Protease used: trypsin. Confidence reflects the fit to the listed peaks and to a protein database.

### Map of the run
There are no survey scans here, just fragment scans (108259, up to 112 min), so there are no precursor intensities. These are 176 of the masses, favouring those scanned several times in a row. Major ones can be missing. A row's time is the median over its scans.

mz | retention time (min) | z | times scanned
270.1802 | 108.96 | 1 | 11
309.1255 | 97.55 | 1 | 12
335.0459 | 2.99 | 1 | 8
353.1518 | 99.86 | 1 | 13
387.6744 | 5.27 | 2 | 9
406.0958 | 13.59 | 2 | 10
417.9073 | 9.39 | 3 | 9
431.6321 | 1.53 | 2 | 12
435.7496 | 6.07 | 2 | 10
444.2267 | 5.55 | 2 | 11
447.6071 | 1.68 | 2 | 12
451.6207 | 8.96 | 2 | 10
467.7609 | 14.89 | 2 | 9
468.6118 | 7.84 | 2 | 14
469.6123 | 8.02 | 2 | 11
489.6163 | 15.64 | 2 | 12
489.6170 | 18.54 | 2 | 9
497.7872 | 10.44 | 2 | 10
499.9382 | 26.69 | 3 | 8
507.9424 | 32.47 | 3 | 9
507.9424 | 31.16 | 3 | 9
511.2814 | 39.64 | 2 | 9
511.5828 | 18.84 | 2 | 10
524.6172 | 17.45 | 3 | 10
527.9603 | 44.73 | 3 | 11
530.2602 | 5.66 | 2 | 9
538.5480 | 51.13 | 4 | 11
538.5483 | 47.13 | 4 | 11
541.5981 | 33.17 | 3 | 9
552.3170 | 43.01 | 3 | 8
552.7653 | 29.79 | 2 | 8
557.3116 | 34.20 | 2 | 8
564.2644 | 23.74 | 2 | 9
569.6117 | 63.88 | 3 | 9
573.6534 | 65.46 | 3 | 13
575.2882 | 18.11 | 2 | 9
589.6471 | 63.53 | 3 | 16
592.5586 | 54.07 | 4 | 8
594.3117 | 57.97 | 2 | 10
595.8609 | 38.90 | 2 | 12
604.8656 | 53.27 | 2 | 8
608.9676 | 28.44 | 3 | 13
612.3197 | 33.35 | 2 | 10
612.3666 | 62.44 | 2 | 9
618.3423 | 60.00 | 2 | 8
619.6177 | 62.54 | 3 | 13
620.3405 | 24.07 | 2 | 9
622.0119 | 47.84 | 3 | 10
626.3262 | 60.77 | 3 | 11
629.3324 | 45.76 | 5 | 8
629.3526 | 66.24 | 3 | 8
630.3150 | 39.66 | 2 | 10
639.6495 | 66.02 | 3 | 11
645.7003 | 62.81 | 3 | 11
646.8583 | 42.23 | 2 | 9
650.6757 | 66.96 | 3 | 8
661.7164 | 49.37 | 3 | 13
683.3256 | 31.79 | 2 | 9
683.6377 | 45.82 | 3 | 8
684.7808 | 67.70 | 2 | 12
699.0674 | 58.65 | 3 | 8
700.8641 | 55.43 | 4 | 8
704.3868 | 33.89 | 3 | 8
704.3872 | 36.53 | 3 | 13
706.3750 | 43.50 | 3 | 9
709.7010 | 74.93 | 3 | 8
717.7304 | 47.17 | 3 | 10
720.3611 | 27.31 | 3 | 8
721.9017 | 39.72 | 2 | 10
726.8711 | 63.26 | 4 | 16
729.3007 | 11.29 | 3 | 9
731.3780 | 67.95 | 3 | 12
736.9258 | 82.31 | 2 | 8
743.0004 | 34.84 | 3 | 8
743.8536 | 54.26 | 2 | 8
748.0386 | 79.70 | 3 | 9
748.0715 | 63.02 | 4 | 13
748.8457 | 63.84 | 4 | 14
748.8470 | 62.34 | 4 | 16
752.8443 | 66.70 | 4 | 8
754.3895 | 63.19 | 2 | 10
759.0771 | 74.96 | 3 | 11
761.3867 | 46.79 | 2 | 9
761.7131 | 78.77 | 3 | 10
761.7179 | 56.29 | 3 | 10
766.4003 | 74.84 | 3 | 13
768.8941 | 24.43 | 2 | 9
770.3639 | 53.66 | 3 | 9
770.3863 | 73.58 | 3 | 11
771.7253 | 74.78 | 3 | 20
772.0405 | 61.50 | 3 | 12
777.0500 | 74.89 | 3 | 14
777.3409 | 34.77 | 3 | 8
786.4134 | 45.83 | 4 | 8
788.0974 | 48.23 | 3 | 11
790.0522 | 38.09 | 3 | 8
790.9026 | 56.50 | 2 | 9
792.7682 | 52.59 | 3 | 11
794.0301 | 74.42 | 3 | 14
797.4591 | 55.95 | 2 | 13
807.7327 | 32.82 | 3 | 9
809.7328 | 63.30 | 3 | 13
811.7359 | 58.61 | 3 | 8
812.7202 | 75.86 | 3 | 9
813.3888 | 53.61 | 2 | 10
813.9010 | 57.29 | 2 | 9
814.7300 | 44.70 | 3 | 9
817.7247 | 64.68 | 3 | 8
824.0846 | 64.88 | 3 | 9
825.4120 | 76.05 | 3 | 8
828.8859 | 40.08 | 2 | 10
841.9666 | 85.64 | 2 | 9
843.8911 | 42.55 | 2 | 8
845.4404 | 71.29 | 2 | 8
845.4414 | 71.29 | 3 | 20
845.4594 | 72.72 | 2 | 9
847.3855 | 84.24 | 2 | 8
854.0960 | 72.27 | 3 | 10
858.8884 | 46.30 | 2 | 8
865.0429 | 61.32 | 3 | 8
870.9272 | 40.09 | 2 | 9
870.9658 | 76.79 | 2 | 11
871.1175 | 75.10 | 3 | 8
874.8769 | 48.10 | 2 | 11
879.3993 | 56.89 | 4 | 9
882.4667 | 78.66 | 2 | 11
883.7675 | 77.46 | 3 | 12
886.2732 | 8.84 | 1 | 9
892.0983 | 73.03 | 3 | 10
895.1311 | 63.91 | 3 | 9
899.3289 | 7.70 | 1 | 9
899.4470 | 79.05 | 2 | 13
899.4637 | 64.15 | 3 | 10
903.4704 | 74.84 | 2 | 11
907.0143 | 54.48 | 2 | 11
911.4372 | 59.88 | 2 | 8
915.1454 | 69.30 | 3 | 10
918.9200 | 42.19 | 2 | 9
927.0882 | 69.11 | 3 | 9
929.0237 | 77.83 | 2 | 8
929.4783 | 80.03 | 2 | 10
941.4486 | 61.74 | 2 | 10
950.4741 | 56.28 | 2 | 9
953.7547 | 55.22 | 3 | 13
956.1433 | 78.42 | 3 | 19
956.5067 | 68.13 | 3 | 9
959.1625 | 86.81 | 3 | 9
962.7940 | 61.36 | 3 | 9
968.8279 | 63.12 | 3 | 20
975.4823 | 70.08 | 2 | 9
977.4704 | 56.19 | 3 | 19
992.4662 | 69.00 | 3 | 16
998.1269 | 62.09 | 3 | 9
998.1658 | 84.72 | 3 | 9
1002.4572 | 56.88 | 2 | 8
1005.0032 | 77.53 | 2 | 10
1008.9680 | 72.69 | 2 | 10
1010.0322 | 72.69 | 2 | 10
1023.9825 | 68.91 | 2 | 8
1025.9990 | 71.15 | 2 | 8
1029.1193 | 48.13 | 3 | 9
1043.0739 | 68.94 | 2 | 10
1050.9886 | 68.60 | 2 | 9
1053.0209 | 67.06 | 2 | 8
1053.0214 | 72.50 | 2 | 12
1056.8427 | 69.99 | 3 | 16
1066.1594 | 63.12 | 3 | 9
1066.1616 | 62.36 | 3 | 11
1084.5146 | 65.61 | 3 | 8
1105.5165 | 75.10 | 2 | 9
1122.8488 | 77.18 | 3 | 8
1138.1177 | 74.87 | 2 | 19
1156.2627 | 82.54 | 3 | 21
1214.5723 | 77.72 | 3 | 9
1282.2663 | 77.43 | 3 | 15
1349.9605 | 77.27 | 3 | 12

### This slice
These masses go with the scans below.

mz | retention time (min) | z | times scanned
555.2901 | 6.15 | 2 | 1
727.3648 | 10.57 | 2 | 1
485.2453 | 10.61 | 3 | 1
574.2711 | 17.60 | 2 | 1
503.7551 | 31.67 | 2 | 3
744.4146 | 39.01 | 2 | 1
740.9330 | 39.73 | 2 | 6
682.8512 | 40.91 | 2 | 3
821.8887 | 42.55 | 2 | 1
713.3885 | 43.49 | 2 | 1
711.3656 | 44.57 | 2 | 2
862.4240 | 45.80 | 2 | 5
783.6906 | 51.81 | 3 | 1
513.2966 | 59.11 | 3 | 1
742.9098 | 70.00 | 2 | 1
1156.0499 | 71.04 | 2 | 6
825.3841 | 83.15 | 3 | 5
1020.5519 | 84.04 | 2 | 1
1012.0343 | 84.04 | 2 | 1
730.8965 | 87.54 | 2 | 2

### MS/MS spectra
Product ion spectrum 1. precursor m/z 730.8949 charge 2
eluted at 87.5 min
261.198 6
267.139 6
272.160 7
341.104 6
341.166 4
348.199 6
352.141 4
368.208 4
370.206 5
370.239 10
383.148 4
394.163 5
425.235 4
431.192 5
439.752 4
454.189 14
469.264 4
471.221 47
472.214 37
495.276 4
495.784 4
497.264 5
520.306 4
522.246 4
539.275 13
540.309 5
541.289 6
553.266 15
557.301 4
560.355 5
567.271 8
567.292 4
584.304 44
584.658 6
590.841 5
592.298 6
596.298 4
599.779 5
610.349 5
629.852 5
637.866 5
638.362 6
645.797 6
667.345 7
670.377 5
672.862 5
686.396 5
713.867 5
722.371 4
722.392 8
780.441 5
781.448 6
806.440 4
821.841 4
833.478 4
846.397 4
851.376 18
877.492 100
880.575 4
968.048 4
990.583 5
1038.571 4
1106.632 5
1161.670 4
Fragment ions:
780.441 y6+
877.492 y7+ +P
990.583 y8+ +I
637.866 y11++ +LGN
471.221 b5+
584.304 b6+ +I
1038.571 b10+
454.189 b5-NH3+
567.271 b6-NH3+
272.160 a3+
722.392 precursor-NH3++
638.362 y11++ isotope
Suggested sequence: DALGNIPILMTFR
Estimated probability: 0.90

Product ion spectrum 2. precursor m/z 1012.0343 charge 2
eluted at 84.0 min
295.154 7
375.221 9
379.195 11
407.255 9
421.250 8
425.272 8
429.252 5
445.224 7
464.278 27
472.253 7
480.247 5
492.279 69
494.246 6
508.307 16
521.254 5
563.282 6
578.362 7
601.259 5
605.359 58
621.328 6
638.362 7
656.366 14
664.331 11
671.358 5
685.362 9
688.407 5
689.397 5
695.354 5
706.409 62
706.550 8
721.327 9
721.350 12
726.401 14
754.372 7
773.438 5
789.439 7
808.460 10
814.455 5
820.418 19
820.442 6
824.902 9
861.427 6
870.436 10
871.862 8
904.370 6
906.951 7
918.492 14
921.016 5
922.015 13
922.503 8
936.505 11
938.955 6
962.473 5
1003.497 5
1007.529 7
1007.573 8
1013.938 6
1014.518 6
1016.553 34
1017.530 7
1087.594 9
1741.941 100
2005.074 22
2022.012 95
Fragment ions:
375.221 y3+ +EVK
563.282 y5+ +GM
664.331 y6+ +T
721.350 y7+ +G
820.418 y8+ +V
1016.553 y10+ +PV
1087.594 y11+ +A
1741.941 y17+
921.016 y18++ +V
379.195 b4+
492.279 b5+ +L
605.359 b6+ +L
706.409 b7+ +T
936.505 b9+ +TE
1007.529 b10+ +A
688.407 b7-H2O+
789.439 b8-H2O+
918.492 b9-H2O+
425.272 PLLT internal
445.224 LTTE internal
Suggested sequence: [Gln->pyro-Glu]-QAVPLLTTEAPVVGTGMEVK
Estimated probability: 0.99

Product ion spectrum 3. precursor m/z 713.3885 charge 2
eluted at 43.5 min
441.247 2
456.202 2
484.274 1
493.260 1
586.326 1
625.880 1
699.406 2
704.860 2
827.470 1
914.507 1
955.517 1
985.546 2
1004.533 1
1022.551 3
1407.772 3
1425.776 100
Fragment ions:
441.247 y3+ +FFK
586.326 b5+
699.406 b6+ +L
827.470 b7+ +Q
914.507 b8+ +S
985.546 b9+ +A
484.274 b9-H2O++
1425.776 precursor+
Suggested sequence: RTNTILQSAFFK
Estimated probability: 0.90

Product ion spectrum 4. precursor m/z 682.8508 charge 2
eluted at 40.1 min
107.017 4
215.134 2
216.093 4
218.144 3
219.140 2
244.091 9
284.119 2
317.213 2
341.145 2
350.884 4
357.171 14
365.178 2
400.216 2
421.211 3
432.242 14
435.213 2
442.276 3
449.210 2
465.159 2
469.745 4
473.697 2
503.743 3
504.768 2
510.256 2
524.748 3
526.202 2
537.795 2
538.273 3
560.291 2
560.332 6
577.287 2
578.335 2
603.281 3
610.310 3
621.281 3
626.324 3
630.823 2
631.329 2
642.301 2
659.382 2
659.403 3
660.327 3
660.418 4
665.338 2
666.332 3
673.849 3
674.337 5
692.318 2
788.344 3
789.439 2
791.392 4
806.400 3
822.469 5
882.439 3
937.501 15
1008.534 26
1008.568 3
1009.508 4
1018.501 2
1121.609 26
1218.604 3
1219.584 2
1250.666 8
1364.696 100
Fragment ions:
218.144 y2+ +AK
317.213 y3+ +V
432.242 y4+ +D
560.332 y5+ +K
659.403 y6+ +V
822.469 y7+ +Y
937.501 y8+ +D
1008.534 y9+ +A
504.768 y9++
1121.609 y10+ +I
1250.666 y11+ +E
244.091 b2+ +NE
357.171 b3+ +I
524.748 b9++
1218.604 b11+ +VA
526.202 b5-NH3+
788.344 b7-NH3+
216.093 a2+
673.849 precursor-H2O++
674.337 precursor-NH3++
1364.696 precursor+
Suggested sequence: NEIADYVKDVAK
Estimated probability: 0.99

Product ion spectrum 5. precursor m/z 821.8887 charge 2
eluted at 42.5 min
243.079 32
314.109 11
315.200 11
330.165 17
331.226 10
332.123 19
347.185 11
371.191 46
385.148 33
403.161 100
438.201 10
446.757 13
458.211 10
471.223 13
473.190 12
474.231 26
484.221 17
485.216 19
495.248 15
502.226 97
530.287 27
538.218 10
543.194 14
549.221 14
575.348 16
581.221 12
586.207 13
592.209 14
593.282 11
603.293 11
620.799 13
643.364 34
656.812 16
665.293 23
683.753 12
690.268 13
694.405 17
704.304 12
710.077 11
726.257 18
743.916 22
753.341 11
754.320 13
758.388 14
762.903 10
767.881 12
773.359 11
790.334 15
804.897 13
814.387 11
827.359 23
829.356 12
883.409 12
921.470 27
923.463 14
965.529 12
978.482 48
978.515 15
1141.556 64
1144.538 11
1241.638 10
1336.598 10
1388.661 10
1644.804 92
Fragment ions:
315.200 y3+ +PAK
530.287 y5+ +SQ
643.364 y6+ +I
758.388 y7+ +D
921.470 y8+ +Y
978.482 y9+ +G
1141.556 y10+ +Y
502.226 b5+
665.293 b6+ +Y
371.191 y7-NH3++
484.221 b5-H2O+
704.304 b7-H2O+
474.231 a5+
332.123 MAE internal
403.161 MAEA internal
Suggested sequence: VMAEAYGYDISQPAK
Estimated probability: 0.90

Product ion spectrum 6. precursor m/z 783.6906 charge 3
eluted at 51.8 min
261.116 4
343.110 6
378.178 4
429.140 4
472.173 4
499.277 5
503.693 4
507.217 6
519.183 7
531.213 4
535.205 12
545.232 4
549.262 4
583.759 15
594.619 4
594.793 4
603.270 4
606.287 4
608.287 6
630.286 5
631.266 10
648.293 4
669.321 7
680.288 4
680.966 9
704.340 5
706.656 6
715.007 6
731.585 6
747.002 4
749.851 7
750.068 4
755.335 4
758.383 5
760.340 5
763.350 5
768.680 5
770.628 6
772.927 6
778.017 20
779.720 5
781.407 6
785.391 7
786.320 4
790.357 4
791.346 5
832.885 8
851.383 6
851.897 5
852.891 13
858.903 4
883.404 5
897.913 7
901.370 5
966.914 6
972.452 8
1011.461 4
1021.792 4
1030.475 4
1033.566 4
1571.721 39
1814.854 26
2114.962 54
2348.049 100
Fragment ions:
583.759 y9++
704.340 y12++ +AGI
851.383 y14++ +MY
1814.854 y15+ +L
972.452 y16++ +E
2114.962 y18+ +GN
535.205 b5+
648.293 b6+ +L
883.404 b16++
630.286 b6-H2O+
631.266 b6-NH3+
507.217 a5+
778.017 precursor-NH3+++
Suggested sequence: AYGNELMYAGIPVDRDYC[Carbamidomethyl]NK
Estimated probability: 0.90

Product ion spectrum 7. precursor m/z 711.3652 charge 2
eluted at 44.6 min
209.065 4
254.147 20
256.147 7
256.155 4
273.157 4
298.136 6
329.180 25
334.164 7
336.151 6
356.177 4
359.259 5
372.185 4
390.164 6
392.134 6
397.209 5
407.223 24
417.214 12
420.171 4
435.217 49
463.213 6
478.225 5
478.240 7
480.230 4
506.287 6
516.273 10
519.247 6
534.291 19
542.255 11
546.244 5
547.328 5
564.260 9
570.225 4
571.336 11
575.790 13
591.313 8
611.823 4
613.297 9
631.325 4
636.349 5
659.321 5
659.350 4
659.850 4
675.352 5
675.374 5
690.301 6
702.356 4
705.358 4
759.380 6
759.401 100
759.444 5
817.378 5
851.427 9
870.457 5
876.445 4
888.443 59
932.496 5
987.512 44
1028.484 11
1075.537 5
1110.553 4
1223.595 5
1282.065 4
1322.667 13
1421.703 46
Fragment ions:
478.225 y4+
591.313 y5+ +L
759.401 y7+ +PA
888.443 y8+ +E
987.512 y9+ +V
575.790 y10++ +Y
1322.667 y12+ +TA
435.217 b4+
534.291 b5+ +V
1075.537 b10+
329.180 y3-H2O+
254.147 b3-H2O+
417.214 b4-H2O+
516.273 b5-H2O+
702.356 precursor-H2O++
298.136 EPA internal
336.151 TAY internal
463.213 AYVE internal
613.297 PALMEA internal
Suggested sequence: VTAYVEPALMEAK
Estimated probability: 0.99

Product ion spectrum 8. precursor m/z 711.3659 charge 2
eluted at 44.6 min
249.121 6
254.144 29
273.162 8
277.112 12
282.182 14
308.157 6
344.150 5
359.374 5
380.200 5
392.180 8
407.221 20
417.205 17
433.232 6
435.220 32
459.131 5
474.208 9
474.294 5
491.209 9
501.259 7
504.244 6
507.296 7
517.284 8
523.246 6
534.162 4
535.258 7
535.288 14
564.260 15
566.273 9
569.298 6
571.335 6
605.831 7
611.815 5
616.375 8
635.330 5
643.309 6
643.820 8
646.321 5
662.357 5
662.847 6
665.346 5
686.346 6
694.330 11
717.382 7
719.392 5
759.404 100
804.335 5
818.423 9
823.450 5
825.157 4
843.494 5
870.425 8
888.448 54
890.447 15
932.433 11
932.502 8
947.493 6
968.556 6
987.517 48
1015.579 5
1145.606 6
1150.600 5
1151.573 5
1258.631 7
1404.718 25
The same precursor as scan 7 and at about the same time. Shared peaks include scan 7's b4+, y7+, y8+ and y9+.
Fragment ions:
662.357 y6+
759.404 y7+ +P
380.200 y7++
888.448 y8+ +E
987.517 y9+ +V
1150.600 y10+ +Y
435.220 b4+
870.425 y8-H2O+
282.182 PAL internal
392.180 YVE internal
Suggested sequence: VTAYVEPALMEAK
Estimated probability: 0.90

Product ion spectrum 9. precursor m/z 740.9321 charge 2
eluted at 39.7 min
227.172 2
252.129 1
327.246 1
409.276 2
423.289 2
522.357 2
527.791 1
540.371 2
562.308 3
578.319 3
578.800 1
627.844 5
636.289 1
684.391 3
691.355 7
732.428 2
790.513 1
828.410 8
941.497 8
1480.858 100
Fragment ions:
562.308 y4+
691.355 y5+ +E
828.410 y6+ +H
941.497 y7+ +L
527.791 y8++ +L
578.319 y9++ +T
627.844 y10++ +V
684.391 y11++ +L
227.172 b2+ +IL
540.371 b5+ +VTL
790.513 b7+ +LH
409.276 b4-H2O+
522.357 b5-H2O+
1480.858 precursor+
Suggested sequence: ILVTLLHEMQKR
Estimated probability: 0.99

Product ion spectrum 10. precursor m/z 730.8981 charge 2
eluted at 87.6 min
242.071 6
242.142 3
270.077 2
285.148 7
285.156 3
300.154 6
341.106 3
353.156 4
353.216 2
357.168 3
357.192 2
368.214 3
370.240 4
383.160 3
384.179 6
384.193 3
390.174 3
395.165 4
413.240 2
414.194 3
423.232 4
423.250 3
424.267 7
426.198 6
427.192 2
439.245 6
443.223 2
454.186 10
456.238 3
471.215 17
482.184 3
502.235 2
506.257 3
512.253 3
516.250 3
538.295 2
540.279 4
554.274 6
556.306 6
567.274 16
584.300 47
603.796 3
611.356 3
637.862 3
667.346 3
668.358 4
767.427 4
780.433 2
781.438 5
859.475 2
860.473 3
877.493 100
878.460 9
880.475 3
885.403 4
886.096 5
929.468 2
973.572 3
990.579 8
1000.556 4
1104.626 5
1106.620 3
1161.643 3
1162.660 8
The same precursor as scan 1 and at about the same time. Recurring here: that scan's b5+, b6+, y6+, y7+, y8+ and y11++.
Fragment ions:
423.232 y3+ +TFR
554.274 y4+ +M
667.346 y5+ +L
780.433 y6+ +I
877.493 y7+ +P
439.245 y7++
990.579 y8+ +I
1104.626 y9+ +N
1161.643 y10+ +G
637.862 y11++ +L
300.154 b3+ +DAL
357.168 b4+ +G
471.215 b5+ +N
584.300 b6+ +I
859.475 y7-H2O+
860.473 y7-NH3+
973.572 y8-NH3+
454.186 b5-NH3+
567.274 b6-NH3+
443.223 a5+
556.306 a6+
285.156 LGN internal
Suggested sequence: DALGNIPILMTFR
Estimated probability: 0.99

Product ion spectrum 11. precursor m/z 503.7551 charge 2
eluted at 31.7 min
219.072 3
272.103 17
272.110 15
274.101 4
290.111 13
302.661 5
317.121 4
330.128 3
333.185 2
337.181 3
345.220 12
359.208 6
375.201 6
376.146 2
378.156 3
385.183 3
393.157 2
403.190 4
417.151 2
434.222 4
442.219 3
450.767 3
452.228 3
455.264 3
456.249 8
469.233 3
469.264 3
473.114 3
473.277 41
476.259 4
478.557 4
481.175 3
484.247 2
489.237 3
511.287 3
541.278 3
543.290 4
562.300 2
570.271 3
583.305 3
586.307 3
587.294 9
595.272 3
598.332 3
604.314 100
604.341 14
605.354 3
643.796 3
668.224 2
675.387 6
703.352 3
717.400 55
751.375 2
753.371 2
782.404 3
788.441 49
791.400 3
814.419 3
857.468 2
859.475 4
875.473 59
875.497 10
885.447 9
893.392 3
Fragment ions:
345.220 y3+ +GLR
473.277 y4+ +Q
604.314 y5+ +M
302.661 y5++
717.400 y6+ +L
359.208 y6++
788.441 y7+ +A
875.473 y8+ +S
290.111 b3+ +MSA
403.190 b4+ +L
455.264 y4-H2O+
456.249 y4-NH3+
587.294 y5-NH3+
857.468 y8-H2O+
272.110 b3-H2O+
385.183 b4-H2O+
375.201 a4+
Suggested sequence: MSALMQGLR
Estimated probability: 0.95

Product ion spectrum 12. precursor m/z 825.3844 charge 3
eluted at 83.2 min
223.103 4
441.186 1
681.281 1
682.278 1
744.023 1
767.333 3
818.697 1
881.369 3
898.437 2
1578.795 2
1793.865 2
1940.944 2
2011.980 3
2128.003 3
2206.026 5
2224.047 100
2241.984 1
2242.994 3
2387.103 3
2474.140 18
Fragment ions:
767.333 y6+
881.369 y7+ +N
441.186 y7++
1793.865 y15+
1940.944 y16+ +F
2011.980 y17+ +A
2224.047 y19+ +PD
2387.103 y20+ +Y
681.281 b6+
2206.026 y19-H2O+
2474.140 precursor+
Suggested sequence: SYPDAFTDLKDININWDDFGK
Estimated probability: 0.90

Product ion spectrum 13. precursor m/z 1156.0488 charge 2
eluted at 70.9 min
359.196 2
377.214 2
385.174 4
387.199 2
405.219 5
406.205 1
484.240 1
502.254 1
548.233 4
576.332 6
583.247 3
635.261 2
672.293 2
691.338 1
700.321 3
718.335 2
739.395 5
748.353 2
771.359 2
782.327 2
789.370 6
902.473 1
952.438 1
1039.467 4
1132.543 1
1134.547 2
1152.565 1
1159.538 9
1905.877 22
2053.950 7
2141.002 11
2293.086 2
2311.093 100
Fragment ions:
576.332 y6+
739.395 y7+ +Y
902.473 y8+ +Y
1159.538 y10+ +PC[Carbamidomethyl]
2053.950 y18+
2141.002 y19+ +S
405.219 b4+
718.335 b7+ +PDT
789.370 b8+ +A
952.438 b9+ +Y
1039.467 b10+ +S
1152.565 b11+ +L
1905.877 b17+
387.199 b4-H2O+
700.321 b7-H2O+
771.359 b8-H2O+
1134.547 b11-H2O+
377.214 a4+
2311.093 precursor+
548.233 PDTAY internal
635.261 PDTAYS internal
Suggested sequence: AVSFPDTAYSLPC[Carbamidomethyl]YYAVTGTK
Estimated probability: 0.99

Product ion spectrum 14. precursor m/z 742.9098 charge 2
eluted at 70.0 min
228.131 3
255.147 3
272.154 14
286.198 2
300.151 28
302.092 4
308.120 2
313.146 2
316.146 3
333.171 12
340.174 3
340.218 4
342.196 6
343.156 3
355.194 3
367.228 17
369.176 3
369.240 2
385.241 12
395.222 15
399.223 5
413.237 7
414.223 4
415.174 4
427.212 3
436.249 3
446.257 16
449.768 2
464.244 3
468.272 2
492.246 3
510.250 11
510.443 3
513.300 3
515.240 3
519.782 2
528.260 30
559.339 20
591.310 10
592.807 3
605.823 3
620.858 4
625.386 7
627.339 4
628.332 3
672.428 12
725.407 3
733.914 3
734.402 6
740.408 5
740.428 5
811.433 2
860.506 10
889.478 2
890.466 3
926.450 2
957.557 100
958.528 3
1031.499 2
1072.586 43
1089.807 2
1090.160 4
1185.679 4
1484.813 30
Fragment ions:
333.171 y3+ +DAK
446.257 y4+ +I
559.339 y5+ +I
672.428 y6+ +I
860.506 y8+ +ST
957.557 y9+ +P
1072.586 y10+ +D
1185.679 y11+ +I
300.151 b3+ +EGL
413.237 b4+ +I
528.260 b5+ +D
316.146 y3-NH3+
395.222 b4-H2O+
510.250 b5-H2O+
272.154 a3+
385.241 a4+
733.914 precursor-H2O++
734.402 precursor-NH3++
1484.813 precursor+
399.223 GLID internal
625.386 PSTIII internal
Suggested sequence: EGLIDPSTIIIDAK
Estimated probability: 0.99

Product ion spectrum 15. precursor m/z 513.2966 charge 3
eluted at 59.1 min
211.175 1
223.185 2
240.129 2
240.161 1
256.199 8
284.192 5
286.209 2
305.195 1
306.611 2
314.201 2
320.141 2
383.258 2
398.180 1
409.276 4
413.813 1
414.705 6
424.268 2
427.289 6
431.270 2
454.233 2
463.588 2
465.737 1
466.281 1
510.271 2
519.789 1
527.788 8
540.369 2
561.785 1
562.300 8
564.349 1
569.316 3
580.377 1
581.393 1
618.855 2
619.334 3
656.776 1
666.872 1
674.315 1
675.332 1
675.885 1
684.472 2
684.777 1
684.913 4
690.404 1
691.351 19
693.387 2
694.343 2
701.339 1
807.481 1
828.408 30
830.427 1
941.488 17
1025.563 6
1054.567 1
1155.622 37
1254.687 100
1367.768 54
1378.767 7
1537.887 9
Against scan 9, the neutral mass is about 57.02 Da heavier. Recurring here: scan 9's y4+, y5+, y6+, y7+ and y8++. Moved by the same mass: scan 9's b2+ to 284.192.
Fragment ions:
431.270 y3+ +QKR
562.300 y4+ +M
691.351 y5+ +E
828.408 y6+ +H
414.705 y6++
941.488 y7+ +L
1054.567 y8+ +L
527.788 y8++
1155.622 y9+ +T
1254.687 y10+ +V
1367.768 y11+ +L
284.192 b2+ +[Carbamidomethyl]-IL
383.258 b3+ +V
424.268 b7++
674.315 y5-NH3+
569.316 y9-H2O++
619.334 y10-NH3++
675.885 y11-NH3++
256.199 a2+
427.289 LVTL internal
Suggested sequence: [Carbamidomethyl]-ILVTLLHEMQKR
Estimated probability: 0.80

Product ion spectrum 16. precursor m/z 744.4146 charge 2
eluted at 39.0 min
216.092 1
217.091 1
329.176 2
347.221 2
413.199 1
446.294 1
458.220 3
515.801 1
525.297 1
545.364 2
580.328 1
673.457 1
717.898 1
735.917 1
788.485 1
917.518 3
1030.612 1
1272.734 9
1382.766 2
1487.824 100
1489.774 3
Fragment ions:
347.221 y3+ +SIK
446.294 y4+ +V
545.364 y5+ +V
673.457 y6+ +K
788.485 y7+ +D
917.518 y8+ +E
1030.612 y9+ +L
515.801 y9++
580.328 y10++ +E
1272.734 y11+ +L
329.176 b3+ +SQL
458.220 b4+ +E
1382.766 y12-H2O+
1487.824 precursor+
Suggested sequence: SQLELEDKVVSIK
Estimated probability: 0.99

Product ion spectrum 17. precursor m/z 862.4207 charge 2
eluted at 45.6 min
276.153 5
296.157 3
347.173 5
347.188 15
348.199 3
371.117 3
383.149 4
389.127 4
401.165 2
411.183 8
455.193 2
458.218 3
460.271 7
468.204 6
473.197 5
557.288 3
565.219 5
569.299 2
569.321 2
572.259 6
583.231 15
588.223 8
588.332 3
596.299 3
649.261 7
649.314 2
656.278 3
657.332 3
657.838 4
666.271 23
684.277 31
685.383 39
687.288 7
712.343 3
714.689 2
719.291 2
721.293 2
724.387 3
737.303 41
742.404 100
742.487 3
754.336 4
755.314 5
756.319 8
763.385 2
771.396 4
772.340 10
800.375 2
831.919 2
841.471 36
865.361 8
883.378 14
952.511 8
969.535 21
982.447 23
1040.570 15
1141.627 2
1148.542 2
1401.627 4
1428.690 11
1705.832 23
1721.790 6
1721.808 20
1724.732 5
Fragment ions:
276.153 y2+ +EK
347.188 y3+ +A
460.271 y4+ +I
588.332 y5+ +Q
685.383 y6+ +P
742.404 y7+ +G
841.471 y8+ +V
969.535 y9+ +Q
1040.570 y10+ +A
1141.627 y11+ +T
657.332 y13++ +GD
1428.690 y14+ +D
771.396 y15++ +I
296.157 b3+ +[Gln->pyro-Glu]-QAI
411.183 b4+ +D
468.204 b5+ +G
583.231 b6+ +D
684.277 b7+ +T
755.314 b8+ +A
883.378 b9+ +Q
982.447 b10+ +V
724.387 y7-H2O+
952.511 y9-NH3+
565.219 b6-H2O+
666.271 b7-H2O+
737.303 b8-H2O+
865.361 b9-H2O+
389.127 DGDT internal
401.165 IDGD internal
657.838 y13++ isotope
Suggested sequence: [Gln->pyro-Glu]-QAIDGDTAQVGPQIAEK
Estimated probability: 0.99

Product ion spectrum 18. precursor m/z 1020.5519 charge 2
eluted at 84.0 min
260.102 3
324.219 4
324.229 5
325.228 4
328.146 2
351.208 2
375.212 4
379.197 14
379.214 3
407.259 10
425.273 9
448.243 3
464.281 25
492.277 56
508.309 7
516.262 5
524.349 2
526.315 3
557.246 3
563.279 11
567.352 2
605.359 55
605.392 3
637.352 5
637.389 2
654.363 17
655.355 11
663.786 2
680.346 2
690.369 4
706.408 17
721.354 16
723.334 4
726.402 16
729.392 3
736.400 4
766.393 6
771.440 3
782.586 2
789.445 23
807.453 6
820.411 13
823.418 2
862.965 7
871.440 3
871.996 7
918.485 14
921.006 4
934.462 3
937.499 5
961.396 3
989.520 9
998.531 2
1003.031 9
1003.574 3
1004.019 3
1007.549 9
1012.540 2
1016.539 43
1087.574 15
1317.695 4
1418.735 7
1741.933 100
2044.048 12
Relative to scan 2, the neutral mass is about 17.04 Da heavier. The peaks in common include scan 2's y5+, y7+, y8+, y10+, y11+, y17+ and y18++.
Fragment ions:
563.279 y5+
721.354 y7+ +GT
820.411 y8+ +V
1016.539 y10+ +PV
1087.574 y11+ +A
1317.695 y13+ +TE
1418.735 y14+ +T
766.393 y15++ +L
1741.933 y17+ +PL
921.006 y18++ +V
998.531 y10-H2O+
862.965 y17-NH3++
379.197 b4-NH3+
492.277 b5-NH3+
605.359 b6-NH3+
706.408 b7-NH3+
807.453 b8-NH3+
1007.549 b10-NH3+
324.229 PLL internal
425.273 PLLT internal
Suggested sequence: QAVPLLTTEAPVVGTGMEVK
Estimated probability: 0.99

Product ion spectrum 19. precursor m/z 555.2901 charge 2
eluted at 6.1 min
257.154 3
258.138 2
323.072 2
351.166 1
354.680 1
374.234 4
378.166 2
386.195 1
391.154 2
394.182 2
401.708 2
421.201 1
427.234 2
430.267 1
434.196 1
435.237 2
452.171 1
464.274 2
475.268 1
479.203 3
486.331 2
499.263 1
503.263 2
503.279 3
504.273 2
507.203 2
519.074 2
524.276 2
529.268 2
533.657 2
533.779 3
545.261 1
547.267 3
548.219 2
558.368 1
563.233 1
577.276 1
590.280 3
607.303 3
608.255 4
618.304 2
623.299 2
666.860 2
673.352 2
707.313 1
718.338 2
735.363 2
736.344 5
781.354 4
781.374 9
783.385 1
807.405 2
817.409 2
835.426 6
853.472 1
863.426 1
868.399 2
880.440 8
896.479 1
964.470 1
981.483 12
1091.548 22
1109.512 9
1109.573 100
Fragment ions:
374.234 y3+ +VQK
503.279 y4+ +E
618.304 y5+ +D
781.374 y6+ +Y
880.440 y7+ +V
981.483 y8+ +T
607.303 b5+
736.344 b6+ +E
835.426 b7+ +V
863.426 y7-NH3+
964.470 y8-NH3+
590.280 b5-NH3+
718.338 b6-H2O+
817.409 b7-H2O+
1109.573 precursor+
378.166 VYD internal
507.203 VYDE internal
Suggested sequence: KTVYDEVQK
Estimated probability: 0.99

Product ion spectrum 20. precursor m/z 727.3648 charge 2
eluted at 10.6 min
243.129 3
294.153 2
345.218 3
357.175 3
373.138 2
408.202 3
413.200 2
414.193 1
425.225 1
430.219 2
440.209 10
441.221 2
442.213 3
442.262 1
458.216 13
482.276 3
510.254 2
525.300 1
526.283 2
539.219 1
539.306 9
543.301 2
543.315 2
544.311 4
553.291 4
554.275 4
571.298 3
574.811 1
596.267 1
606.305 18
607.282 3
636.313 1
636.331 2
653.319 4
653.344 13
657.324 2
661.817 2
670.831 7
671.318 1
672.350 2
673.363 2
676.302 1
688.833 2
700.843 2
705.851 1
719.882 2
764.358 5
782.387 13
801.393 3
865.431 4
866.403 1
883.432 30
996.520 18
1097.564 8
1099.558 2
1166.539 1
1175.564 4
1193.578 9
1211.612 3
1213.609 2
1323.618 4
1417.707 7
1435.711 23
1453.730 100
Fragment ions:
345.218 y3+ +VAR
482.276 y4+ +H
539.306 y5+ +G
653.344 y6+ +N
782.387 y7+ +E
883.432 y8+ +T
442.213 y8++
996.520 y9+ +L
1097.564 y10+ +T
1211.612 y11+ +N
606.305 y11++
670.831 y12++ +E
243.129 b2+ +LE
357.175 b3+ +N
458.216 b4+ +T
571.298 b5+ +L
672.350 b6+ +T
801.393 b7+ +E
636.313 y6-NH3+
865.431 y8-H2O+
866.403 y8-NH3+
1193.578 y11-H2O+
1323.618 y12-NH3+
661.817 y12-H2O++
440.209 b4-H2O+
553.291 b5-H2O+
554.275 b5-NH3+
1453.730 precursor+
294.153 GHV internal
Suggested sequence: LENTLTENGHVAR
Estimated probability: 0.99

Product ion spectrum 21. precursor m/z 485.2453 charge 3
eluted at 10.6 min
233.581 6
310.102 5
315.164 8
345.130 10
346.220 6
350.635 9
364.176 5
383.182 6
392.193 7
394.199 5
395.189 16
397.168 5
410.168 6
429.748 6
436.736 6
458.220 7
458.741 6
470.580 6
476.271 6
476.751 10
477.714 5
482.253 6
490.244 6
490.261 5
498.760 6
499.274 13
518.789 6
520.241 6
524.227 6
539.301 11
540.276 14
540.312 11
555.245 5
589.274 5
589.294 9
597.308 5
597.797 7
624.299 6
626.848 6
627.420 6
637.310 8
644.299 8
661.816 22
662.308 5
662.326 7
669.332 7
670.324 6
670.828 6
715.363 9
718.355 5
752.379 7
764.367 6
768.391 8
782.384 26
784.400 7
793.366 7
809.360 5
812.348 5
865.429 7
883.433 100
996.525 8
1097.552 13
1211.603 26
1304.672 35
The same neutral mass as scan 20, at another charge and at about the same time. Recurring here: scan 20's b4+, y5+, y7+, y8+, y9+, y10+, y11+ and y12++.
Fragment ions:
539.301 y5+
782.384 y7+ +EN
883.433 y8+ +T
996.525 y9+ +L
498.760 y9++
1097.552 y10+ +T
1211.603 y11+ +N
670.828 y12++ +E
458.220 b4+
764.367 y7-H2O+
383.182 y7-NH3++
865.429 y8-H2O+
490.244 y9-NH3++
540.276 y10-H2O++
597.797 y11-NH3++
661.816 y12-H2O++
662.308 y12-NH3++
Suggested sequence: LENTLTENGHVAR
Estimated probability: 0.99

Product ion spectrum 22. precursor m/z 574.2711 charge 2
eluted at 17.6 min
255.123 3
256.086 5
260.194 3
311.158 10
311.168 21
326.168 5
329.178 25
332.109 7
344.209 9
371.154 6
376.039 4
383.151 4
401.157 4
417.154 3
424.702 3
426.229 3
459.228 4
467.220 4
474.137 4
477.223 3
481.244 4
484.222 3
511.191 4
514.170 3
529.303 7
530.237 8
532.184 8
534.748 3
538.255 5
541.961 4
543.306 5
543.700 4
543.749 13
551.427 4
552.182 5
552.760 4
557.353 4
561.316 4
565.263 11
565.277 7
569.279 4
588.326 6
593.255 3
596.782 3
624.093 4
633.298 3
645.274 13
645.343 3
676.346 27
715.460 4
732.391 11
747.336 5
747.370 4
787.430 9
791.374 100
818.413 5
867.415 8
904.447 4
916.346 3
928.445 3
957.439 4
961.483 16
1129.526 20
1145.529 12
Fragment ions:
260.194 y2+ +IK
561.316 y5+ +TEA
676.346 y6+ +D
791.374 y7+ +D
904.447 y8+ +I
961.483 y9+ +G
481.244 y9++
543.306 y5-H2O+
530.237 y10-NH3++
565.277 precursor-H2O++
Suggested sequence: ADGIDDTEAIK
Estimated probability: 0.99

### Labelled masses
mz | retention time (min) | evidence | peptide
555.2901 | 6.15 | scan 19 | KTVYDEVQK
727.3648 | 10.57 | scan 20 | LENTLTENGHVAR
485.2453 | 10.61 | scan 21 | LENTLTENGHVAR
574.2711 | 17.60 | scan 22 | ADGIDDTEAIK
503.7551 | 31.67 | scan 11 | MSALMQGLR
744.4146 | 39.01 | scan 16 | SQLELEDKVVSIK
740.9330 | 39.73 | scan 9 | ILVTLLHEMQKR
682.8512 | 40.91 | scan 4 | NEIADYVKDVAK
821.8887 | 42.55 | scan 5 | VMAEAYGYDISQPAK
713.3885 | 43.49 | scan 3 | RTNTILQSAFFK
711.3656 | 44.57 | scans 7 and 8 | VTAYVEPALMEAK
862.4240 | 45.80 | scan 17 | [Gln->pyro-Glu]-QAIDGDTAQVGPQIAEK
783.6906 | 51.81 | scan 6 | AYGNELMYAGIPVDRDYC[Carbamidomethyl]NK
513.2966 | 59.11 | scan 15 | [Carbamidomethyl]-ILVTLLHEMQKR (uncertain)
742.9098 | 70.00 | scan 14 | EGLIDPSTIIIDAK
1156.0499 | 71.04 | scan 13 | AVSFPDTAYSLPC[Carbamidomethyl]YYAVTGTK
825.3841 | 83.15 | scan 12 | SYPDAFTDLKDININWDDFGK
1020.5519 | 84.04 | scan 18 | QAVPLLTTEAPVVGTGMEVK
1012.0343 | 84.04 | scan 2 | [Gln->pyro-Glu]-QAVPLLTTEAPVVGTGMEVK
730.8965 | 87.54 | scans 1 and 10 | DALGNIPILMTFR